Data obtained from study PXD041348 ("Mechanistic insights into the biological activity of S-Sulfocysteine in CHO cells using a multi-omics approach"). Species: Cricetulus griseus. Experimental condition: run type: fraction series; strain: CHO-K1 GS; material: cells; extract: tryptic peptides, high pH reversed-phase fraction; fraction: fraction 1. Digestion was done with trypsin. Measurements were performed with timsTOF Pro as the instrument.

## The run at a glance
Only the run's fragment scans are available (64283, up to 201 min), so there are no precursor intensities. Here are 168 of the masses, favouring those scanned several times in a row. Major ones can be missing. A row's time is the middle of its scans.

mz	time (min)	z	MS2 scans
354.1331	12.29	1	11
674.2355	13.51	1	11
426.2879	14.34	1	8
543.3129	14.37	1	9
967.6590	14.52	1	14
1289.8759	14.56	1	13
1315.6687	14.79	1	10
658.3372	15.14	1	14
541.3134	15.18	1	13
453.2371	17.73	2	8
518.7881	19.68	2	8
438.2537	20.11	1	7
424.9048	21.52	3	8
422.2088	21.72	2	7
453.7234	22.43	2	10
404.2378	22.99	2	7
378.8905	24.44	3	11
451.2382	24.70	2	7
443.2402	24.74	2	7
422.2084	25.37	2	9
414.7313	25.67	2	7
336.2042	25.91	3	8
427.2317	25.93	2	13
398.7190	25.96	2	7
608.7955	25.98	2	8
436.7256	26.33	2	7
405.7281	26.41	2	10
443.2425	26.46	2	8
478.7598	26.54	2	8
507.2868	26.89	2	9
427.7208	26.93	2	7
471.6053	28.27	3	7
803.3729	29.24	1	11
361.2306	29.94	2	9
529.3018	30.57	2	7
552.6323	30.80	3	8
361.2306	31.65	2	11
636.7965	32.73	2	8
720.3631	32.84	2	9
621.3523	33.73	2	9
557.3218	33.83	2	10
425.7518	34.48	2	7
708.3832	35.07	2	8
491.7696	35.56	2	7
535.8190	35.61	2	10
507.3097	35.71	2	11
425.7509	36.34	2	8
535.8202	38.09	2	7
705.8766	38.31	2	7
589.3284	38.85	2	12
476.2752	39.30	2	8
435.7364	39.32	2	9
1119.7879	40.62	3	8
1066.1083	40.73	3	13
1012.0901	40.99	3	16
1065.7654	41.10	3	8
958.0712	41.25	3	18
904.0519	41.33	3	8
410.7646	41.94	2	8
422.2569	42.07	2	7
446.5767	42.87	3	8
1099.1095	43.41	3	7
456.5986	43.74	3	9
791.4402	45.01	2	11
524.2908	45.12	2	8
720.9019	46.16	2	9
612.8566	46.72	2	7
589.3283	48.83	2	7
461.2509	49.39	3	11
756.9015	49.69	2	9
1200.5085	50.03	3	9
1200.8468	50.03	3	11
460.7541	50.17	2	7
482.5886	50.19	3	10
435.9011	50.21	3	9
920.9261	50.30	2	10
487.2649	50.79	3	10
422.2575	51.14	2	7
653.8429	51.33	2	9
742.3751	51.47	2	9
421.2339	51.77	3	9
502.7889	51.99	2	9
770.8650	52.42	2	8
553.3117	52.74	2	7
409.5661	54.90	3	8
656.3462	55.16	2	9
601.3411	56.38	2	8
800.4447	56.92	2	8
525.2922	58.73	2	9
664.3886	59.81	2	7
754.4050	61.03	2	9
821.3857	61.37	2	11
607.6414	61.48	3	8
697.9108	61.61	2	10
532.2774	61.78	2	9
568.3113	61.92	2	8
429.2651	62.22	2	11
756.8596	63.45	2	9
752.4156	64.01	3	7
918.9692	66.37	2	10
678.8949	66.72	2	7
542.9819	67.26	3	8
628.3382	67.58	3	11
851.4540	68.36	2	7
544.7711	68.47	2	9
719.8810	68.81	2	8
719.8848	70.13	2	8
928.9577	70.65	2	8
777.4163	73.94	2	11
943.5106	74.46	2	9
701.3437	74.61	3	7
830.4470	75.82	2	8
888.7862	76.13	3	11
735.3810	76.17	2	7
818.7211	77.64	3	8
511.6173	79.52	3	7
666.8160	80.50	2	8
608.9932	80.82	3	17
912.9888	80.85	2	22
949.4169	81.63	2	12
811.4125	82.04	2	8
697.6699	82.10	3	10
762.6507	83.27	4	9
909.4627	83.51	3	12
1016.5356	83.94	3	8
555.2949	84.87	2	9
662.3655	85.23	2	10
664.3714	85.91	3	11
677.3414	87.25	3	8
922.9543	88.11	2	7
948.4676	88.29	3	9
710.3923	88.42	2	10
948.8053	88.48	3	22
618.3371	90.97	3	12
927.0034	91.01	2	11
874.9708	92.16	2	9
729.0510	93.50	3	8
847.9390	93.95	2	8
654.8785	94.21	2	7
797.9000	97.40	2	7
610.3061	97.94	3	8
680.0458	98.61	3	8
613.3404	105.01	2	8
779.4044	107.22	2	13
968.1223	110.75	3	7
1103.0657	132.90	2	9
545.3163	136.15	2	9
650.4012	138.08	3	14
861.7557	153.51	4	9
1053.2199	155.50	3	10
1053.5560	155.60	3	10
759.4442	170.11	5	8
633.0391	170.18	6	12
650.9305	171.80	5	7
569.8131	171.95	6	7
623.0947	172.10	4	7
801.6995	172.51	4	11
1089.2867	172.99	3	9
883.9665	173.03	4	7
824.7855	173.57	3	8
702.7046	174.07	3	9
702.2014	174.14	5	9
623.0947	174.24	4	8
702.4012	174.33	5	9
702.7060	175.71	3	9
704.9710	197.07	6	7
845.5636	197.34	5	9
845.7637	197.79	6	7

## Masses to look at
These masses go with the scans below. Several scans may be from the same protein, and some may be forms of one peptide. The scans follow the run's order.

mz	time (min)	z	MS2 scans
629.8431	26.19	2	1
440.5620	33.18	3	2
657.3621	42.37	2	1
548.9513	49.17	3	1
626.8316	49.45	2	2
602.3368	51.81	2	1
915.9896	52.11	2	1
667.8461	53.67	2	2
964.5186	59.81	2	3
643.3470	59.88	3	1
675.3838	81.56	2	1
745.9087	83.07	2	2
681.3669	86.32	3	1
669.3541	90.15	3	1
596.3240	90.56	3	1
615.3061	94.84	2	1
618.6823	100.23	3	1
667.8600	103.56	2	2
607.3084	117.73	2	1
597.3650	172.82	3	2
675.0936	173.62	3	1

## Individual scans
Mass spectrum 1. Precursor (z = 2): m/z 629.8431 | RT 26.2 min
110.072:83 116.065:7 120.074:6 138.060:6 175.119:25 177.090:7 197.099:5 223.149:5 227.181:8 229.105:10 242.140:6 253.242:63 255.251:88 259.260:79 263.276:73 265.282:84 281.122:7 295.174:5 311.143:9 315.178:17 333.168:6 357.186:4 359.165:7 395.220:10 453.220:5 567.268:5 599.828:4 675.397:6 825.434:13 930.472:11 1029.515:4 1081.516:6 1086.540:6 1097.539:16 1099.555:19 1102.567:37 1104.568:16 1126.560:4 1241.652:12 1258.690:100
ID: [TMTpro]-EIQNASHR (good)
Protein: Endoplasmic reticulum transmembrane helix translocase (H671_1g1170, A0A061INW5)
Identified fragments: 110.072 (immonium H), 175.119 (y1), 453.220 (y4-17), 567.268 (y5-17), 675.397 (b3), 825.434 (y7), 930.472 (b6-17), 1258.690 (p)

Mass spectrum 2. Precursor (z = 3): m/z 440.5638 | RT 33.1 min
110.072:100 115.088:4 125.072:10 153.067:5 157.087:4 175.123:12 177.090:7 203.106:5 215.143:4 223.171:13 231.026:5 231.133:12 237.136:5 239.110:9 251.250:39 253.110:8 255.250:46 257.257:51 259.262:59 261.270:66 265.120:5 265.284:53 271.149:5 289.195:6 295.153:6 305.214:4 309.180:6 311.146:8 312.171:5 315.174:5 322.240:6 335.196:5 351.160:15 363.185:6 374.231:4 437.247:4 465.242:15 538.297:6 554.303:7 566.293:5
ID: [TMTpro]-C[Carbamidomethyl]TAEIEHR (good)
Protein: Endoplasmic reticulum transmembrane helix translocase (H671_1g1170, A0A061INW5)
Identified fragments: 110.072 (immonium H), 295.153 (y2-17), 305.214 (cleaved tag), 437.247 (a1), 465.242 (b1), 538.297 (a2), 554.303 (y4), 566.293 (b2)

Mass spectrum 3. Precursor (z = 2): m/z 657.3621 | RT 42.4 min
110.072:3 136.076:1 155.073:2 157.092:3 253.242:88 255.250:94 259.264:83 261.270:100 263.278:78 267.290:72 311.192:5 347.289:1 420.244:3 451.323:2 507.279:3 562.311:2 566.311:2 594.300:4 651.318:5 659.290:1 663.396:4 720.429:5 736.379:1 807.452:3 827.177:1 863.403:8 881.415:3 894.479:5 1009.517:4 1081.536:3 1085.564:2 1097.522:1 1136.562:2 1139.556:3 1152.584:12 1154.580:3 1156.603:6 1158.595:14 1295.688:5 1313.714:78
ID: [TMTpro]-DSSGPDK[TMTpro] (good)
Protein: Anillin (Anln, A0A9J7JNQ8)
Identified fragments: 420.244 (b1), 451.323 (y1), 507.279 (b2), 566.311 (a3), 594.300 (b3), 651.318 (b4), 663.396 (y3), 720.429 (y4), 807.452 (y5), 863.403 (b6), 894.479 (y6), 1313.714 (p)

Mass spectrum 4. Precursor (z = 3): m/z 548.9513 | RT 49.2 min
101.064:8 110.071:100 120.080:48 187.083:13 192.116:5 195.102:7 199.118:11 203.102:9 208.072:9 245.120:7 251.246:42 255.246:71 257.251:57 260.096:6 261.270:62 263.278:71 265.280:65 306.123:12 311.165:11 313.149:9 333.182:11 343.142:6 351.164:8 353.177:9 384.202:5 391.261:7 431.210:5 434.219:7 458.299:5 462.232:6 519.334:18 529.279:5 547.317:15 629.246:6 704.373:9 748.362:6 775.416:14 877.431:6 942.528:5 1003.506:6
ID: [TMTpro]-NQHGEAGFVPER (tentative)
Protein: FCH and double SH3 domains protein 1 (I79_016065, G3HYE0), if the peptide is right
Identified fragments: 110.071 (immonium H), 120.080 (immonium F), 391.261 (a1), 462.232 (b6-18(2+)), 547.317 (b2), 704.373 (y6), 775.416 (y7)

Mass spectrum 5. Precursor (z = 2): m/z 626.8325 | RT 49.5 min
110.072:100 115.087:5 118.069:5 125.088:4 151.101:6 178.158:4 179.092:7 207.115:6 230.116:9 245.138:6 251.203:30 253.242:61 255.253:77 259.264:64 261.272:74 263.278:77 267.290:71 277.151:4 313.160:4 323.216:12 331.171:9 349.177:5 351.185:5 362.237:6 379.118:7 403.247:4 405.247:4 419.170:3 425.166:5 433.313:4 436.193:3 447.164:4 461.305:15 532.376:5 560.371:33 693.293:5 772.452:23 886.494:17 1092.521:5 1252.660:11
ID: [TMTpro]-GVVPDNHPN (firm)
Protein: 2-hydroxyacyl-CoA lyase 1 (Hacl1, A0A9J7F2L4)
Identified fragments: 110.072 (immonium H), 230.116 (y2), 362.237 (b1), 433.313 (a2), 461.305 (b2), 532.376 (a3), 560.371 (b3), 693.293 (y6), 772.452 (b5), 886.494 (b6), 1252.660 (p)

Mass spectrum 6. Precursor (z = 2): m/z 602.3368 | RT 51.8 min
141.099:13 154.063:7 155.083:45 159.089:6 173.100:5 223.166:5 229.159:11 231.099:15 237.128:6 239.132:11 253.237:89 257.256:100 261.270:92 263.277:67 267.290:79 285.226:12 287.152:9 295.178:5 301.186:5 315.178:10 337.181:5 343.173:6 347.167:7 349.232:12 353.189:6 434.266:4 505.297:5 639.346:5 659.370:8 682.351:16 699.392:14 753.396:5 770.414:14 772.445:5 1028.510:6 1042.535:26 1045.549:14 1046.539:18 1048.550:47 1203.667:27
ID: [TMTpro]-EAPGLEQR (good)
Protein: FCH and double SH3 domains protein 1 (I79_016065, G3HYE0)
Identified fragments: 505.297 (b2), 659.370 (b4), 682.351 (y6-17), 699.392 (y6), 753.396 (y7-17), 770.414 (y7), 772.445 (b5), 1203.667 (p)

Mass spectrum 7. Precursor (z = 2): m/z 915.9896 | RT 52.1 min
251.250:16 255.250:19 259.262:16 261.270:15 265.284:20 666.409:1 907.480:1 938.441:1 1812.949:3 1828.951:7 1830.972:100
ID: [TMTpro]-GSGSSEEQVSGAK[TMTpro] (tentative)
Protein: 2-hydroxyacyl-CoA lyase 1 (Hacl1, A0A9J7F2L4), if the peptide is right
Identified fragments: 666.409 (y4), 907.480 (p-17(2+)), 938.441 (b7), 1830.972 (p)

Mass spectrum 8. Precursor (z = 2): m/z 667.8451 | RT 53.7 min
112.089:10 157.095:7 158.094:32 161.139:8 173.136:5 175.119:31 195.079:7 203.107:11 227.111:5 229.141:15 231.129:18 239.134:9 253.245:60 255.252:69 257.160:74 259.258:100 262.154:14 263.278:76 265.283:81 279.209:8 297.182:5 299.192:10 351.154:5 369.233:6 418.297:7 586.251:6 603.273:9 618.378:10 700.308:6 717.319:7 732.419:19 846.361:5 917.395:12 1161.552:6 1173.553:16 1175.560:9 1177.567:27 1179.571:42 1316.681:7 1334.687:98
ID: [TMTpro]-IAENPEDSR (firm)
Protein: Small ribosomal subunit protein uS15m (Mrps15, A0A9J7GMX5)
Identified fragments: 158.094 (y1-17), 175.119 (y1), 262.154 (y2), 418.297 (b1), 586.251 (y5-17), 603.273 (y5), 618.378 (b3), 717.319 (y6), 732.419 (b4), 846.361 (y7), 917.395 (y8), 1334.687 (p)

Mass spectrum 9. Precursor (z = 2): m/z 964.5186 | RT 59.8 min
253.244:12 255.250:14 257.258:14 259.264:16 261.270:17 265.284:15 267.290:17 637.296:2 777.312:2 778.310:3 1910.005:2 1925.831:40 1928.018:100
ID: [TMTpro]-PGSGSSEEQVSGAK[TMTpro] (tentative)
Protein: 2-hydroxyacyl-CoA lyase 1 (Hacl1, A0A9J7F2L4), if the peptide is right
Identified fragments: 1928.018 (p)

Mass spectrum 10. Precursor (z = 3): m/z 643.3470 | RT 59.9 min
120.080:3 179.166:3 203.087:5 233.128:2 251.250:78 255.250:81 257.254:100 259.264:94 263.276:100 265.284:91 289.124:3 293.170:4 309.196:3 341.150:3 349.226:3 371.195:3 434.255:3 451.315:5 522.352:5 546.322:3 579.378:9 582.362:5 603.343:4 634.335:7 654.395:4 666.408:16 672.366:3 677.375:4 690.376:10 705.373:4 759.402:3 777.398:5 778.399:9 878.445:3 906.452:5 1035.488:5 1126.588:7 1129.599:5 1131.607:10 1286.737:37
ID: [TMTpro]-PGSGSSEEQVSGAK[TMTpro] (good)
Protein: 2-hydroxyacyl-CoA lyase 1 (Hacl1, A0A9J7F2L4)
Identified fragments: 451.315 (y1), 522.352 (y2), 546.322 (b3), 579.378 (y3), 603.343 (b4), 666.408 (y4), 672.366 (b5-18), 690.376 (b5), 759.402 (b6-18), 777.398 (b6), 906.452 (b7), 1035.488 (b8)

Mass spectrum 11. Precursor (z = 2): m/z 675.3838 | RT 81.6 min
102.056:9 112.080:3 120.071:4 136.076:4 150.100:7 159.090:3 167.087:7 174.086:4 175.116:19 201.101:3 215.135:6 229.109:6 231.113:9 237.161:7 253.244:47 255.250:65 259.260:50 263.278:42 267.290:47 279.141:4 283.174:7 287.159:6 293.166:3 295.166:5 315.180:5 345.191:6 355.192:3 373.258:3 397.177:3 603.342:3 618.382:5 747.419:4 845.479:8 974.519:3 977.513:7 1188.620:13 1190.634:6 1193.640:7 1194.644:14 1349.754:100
ID: [TMTpro]-AELETEVVR (good)
Protein: Anillin (Anln, A0A9J7JNQ8)
Identified fragments: 102.056 (immonium E), 175.116 (y1), 293.166 (y5-18(2+)), 373.258 (y3), 603.342 (y5), 618.382 (b3), 747.419 (b4), 845.479 (y7), 974.519 (y8), 977.513 (b6)

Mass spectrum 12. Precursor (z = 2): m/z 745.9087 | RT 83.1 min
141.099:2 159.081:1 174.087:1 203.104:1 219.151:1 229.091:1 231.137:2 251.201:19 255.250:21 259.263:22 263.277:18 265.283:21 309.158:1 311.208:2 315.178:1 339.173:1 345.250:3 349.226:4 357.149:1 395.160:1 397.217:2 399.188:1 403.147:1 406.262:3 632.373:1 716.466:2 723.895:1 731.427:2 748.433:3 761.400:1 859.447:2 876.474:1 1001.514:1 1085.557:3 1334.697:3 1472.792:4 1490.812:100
ID: [TMTpro]-TPEELQNSLR (good)
Protein: 2-hydroxyacyl-CoA lyase 1 (Hacl1, A0A9J7F2L4)
Identified fragments: 406.262 (b1), 761.400 (b4), 859.447 (y7), 1085.557 (y9), 1490.812 (p)

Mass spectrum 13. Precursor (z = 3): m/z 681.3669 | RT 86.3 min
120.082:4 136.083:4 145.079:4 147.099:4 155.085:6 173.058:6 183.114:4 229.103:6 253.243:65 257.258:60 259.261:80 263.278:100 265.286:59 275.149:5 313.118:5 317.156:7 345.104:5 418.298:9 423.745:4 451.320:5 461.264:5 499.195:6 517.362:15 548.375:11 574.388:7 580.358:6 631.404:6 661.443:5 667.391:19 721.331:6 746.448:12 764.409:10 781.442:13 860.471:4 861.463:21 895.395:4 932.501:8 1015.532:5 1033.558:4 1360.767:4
ID: [TMTpro]-IVGGDDATEVNSEK[TMTpro] (firm)
Protein: Kinesin-like protein KIF13B isoform X4 (Kif13b, A0A9J7EY05)
Identified fragments: 345.104 (GGDD internal), 418.298 (b1), 451.320 (y1), 517.362 (b2), 574.388 (b3), 580.358 (y2), 631.404 (b4), 667.391 (y3), 746.448 (b5), 764.409 (y4-17), 781.442 (y4), 861.463 (b6), 932.501 (b7), 1015.532 (b8-18), 1033.558 (b8)

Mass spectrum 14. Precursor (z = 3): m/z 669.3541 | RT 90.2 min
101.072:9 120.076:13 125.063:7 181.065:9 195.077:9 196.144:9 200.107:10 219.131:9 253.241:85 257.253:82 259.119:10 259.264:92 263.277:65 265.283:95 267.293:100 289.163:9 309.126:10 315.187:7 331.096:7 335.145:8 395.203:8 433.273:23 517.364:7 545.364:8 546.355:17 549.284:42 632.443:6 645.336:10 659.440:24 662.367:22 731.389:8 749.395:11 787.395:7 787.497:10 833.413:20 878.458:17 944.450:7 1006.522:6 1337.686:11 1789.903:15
ID: [TMTpro]-QLLQEQESTLQDNR (good)
Protein: PHD finger protein 3 (H671_1g2434, A0A061IJH9)
Identified fragments: 101.072 (immonium Q), 289.163 (y2), 433.273 (b1), 546.355 (b2), 645.336 (y5), 659.440 (b3), 787.395 (y13(2+)), 787.497 (b4), 833.413 (y7), 944.450 (y8-18)

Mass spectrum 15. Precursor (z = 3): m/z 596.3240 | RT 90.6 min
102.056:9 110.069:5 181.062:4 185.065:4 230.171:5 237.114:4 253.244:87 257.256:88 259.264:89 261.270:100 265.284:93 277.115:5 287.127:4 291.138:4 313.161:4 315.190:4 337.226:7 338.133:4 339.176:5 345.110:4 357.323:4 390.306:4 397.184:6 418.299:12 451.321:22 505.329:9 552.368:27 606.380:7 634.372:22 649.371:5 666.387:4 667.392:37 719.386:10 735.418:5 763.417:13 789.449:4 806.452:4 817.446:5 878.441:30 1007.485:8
ID: [TMTpro]-ISEEDELDTK[TMTpro] (firm)
Protein: Astrocytic phosphoprotein PEA-15 (PEA15, Q9Z297)
Identified fragments: 102.056 (immonium E), 390.306 (a1), 418.299 (b1), 451.321 (y1), 505.329 (b2), 552.368 (y2), 606.380 (a3), 634.372 (b3), 667.392 (y3), 735.418 (a4), 763.417 (b4), 878.441 (b5), 1007.485 (b6)

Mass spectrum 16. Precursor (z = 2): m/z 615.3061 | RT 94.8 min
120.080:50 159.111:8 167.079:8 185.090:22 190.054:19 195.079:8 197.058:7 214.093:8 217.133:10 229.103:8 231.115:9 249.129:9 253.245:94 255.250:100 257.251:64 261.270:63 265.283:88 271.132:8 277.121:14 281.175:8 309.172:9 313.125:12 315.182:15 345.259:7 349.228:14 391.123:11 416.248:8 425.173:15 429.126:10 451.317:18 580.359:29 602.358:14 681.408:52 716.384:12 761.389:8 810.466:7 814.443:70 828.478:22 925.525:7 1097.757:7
ID: [Acetyl]-M[Oxidation]DPFTEK[TMTpro] (firm)
Protein: Anillin (Anln, A0A9J7JNQ8)
Identified fragments: 120.080 (immonium F), 190.054 (b1), 451.317 (y1), 580.359 (y2), 681.408 (y3), 810.466 (y4-18), 828.478 (y4), 925.525 (y5)

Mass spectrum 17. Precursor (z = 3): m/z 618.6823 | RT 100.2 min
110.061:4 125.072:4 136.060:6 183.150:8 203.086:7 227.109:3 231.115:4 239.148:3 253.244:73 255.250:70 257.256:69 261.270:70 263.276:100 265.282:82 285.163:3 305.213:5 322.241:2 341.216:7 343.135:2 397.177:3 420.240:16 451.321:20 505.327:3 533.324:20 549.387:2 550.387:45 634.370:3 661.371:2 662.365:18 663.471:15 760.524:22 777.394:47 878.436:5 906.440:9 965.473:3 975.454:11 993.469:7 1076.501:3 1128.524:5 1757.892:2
ID: [TMTpro]-DLEDESTPIVK[TMTpro] (firm)
Protein: Endoplasmic reticulum transmembrane helix translocase (H671_1g1170, A0A061INW5)
Identified fragments: 305.213 (cleaved tag), 420.240 (b1), 451.321 (y1), 505.327 (a2), 533.324 (b2), 550.387 (y2), 634.370 (a3), 662.365 (b3), 663.471 (y3), 760.524 (y4), 777.394 (b4), 878.436 (a5), 906.440 (b5), 965.473 (a6), 975.454 (b6-18), 993.469 (b6), 1076.501 (b7-18)

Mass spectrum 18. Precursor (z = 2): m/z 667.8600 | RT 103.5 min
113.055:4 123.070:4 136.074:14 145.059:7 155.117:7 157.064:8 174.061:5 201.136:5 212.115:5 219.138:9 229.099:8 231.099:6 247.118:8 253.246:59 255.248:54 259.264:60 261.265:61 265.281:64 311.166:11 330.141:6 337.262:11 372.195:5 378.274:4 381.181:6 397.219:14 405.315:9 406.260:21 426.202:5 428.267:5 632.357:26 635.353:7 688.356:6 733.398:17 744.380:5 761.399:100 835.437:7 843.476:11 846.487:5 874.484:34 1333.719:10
ID: [TMTpro]-TPEELQNSL (firm)
Protein: 2-hydroxyacyl-CoA lyase 1 (Hacl1, A0A9J7F2L4)
Identified fragments: 330.141 (QNS internal), 406.260 (b1), 632.357 (b3), 761.399 (b4), 846.487 (a5), 874.484 (b5)

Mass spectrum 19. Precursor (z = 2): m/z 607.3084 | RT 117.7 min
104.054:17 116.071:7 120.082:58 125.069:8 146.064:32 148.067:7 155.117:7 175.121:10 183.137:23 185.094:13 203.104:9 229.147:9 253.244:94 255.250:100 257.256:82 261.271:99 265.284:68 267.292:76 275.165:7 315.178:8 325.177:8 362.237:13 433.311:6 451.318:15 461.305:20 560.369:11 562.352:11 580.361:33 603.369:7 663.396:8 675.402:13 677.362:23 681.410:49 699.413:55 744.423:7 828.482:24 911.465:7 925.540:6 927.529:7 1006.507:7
Against scan 16, the neutral mass is about 16.00 Da lighter. Shared peaks include that scan's y1, y2, y3, y4 and y5.
ID: [Acetyl]-MDPFTEK[TMTpro] (firm)
Protein: Anillin (Anln, A0A9J7JNQ8)
Identified fragments: 104.054 (immonium M), 120.082 (immonium F), 146.064 (a1), 433.311 (y1-18), 451.318 (y1), 562.352 (y2-18), 580.361 (y2), 663.396 (y3-18), 681.410 (y3), 828.482 (y4), 925.540 (y5)

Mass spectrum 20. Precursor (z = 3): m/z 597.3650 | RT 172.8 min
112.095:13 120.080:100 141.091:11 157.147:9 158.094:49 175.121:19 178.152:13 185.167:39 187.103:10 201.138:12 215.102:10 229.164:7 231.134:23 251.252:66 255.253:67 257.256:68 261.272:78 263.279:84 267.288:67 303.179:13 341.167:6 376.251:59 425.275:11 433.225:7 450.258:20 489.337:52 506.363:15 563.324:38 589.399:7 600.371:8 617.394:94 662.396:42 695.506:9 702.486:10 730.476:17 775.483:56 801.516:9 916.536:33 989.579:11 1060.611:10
ID: [TMTpro]-ALQLADVIVLFGAR (firm)
Protein: 2-hydroxyacyl-CoA lyase 1 (Hacl1, A0A9J7F2L4)
Identified fragments: 120.080 (immonium F), 158.094 (y1-17), 175.121 (y1), 215.102 (DV internal), 303.179 (y3), 376.251 (b1), 433.225 (y4-17), 489.337 (b2), 563.324 (y5), 589.399 (a3), 600.371 (b3-17), 617.394 (b3), 662.396 (y6), 702.486 (a4), 730.476 (b4), 775.483 (y7), 801.516 (b5), 916.536 (b6), 989.579 (y9), 1060.611 (y10)

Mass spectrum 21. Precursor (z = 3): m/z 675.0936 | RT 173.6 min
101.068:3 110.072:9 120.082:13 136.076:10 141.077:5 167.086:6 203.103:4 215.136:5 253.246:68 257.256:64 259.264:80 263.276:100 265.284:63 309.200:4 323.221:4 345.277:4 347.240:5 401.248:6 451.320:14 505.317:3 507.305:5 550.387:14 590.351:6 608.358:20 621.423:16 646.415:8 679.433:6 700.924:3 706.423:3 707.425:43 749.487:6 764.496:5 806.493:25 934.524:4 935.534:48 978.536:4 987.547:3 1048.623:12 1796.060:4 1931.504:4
ID: [TMTpro]-TTTVVEIILQAVK[TMTpro] (firm)
Protein: DNA-binding protein SMUBP-2 (Ighmbp2, G3IEZ7)
Identified fragments: 451.320 (y1), 507.305 (b2), 550.387 (y2), 590.351 (b3-18), 608.358 (b3), 621.423 (y3), 679.433 (a4), 707.425 (b4), 749.487 (y4), 806.493 (b5), 935.534 (b6), 1048.623 (b7)

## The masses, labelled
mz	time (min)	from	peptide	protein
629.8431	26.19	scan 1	[TMTpro]-EIQNASHR	Endoplasmic reticulum transmembrane helix translocase (A0A061INW5)
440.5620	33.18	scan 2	[TMTpro]-C[Carbamidomethyl]TAEIEHR	Endoplasmic reticulum transmembrane helix translocase (A0A061INW5)
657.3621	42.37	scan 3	[TMTpro]-DSSGPDK[TMTpro]	Anln
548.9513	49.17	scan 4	[TMTpro]-NQHGEAGFVPER (only a guess)	FCH and double SH3 domains protein 1 (G3HYE0), if the peptide is right
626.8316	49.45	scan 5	[TMTpro]-GVVPDNHPN	Hacl1
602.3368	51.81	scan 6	[TMTpro]-EAPGLEQR	FCH and double SH3 domains protein 1 (G3HYE0)
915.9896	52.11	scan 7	[TMTpro]-GSGSSEEQVSGAK[TMTpro] (uncertain)	Hacl1, if the peptide is right
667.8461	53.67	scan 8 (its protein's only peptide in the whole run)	[TMTpro]-IAENPEDSR	Mrps15 (rests on one peptide)
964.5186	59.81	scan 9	[TMTpro]-PGSGSSEEQVSGAK[TMTpro] (uncertain)	Hacl1, if the peptide is right
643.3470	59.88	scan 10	[TMTpro]-PGSGSSEEQVSGAK[TMTpro]	Hacl1
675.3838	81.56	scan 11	[TMTpro]-AELETEVVR	Anln
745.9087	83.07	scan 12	[TMTpro]-TPEELQNSLR	Hacl1
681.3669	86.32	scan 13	[TMTpro]-IVGGDDATEVNSEK[TMTpro]	Kif13b
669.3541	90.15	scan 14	[TMTpro]-QLLQEQESTLQDNR	PHD finger protein 3 (A0A061IJH9)
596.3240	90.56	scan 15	[TMTpro]-ISEEDELDTK[TMTpro]	PEA15
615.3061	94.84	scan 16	[Acetyl]-M[Oxidation]DPFTEK[TMTpro]	Anln
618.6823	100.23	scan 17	[TMTpro]-DLEDESTPIVK[TMTpro]	Endoplasmic reticulum transmembrane helix translocase (A0A061INW5)
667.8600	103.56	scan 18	[TMTpro]-TPEELQNSL	Hacl1
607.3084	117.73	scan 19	[Acetyl]-MDPFTEK[TMTpro]	Anln
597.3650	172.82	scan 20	[TMTpro]-ALQLADVIVLFGAR	Hacl1
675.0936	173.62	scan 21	[TMTpro]-TTTVVEIILQAVK[TMTpro]	Ighmbp2

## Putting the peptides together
- Scans 1, 2 and 17: 3 peptides of Endoplasmic reticulum transmembrane helix translocase (H671_1g1170, A0A061INW5). These scans cover residues 732-739, 937-947 and 1743-1750 of its 2145 residues.
- Scans 3, 11, 16 and 19: 3 peptides of Anillin (Anln, A0A9J7JNQ8). These scans cover residues 1-7, 539-547 and 886-892 of its 1139 residues.
- Scans 5, 10, 12, 18 and 20: 5 peptides of 2-hydroxyacyl-CoA lyase 1 (Hacl1, A0A9J7F2L4). These scans cover residues 2-15, 249-257, 266-279 and 531-540 of its 606 residues. Scans 7 and 9 may belong here too.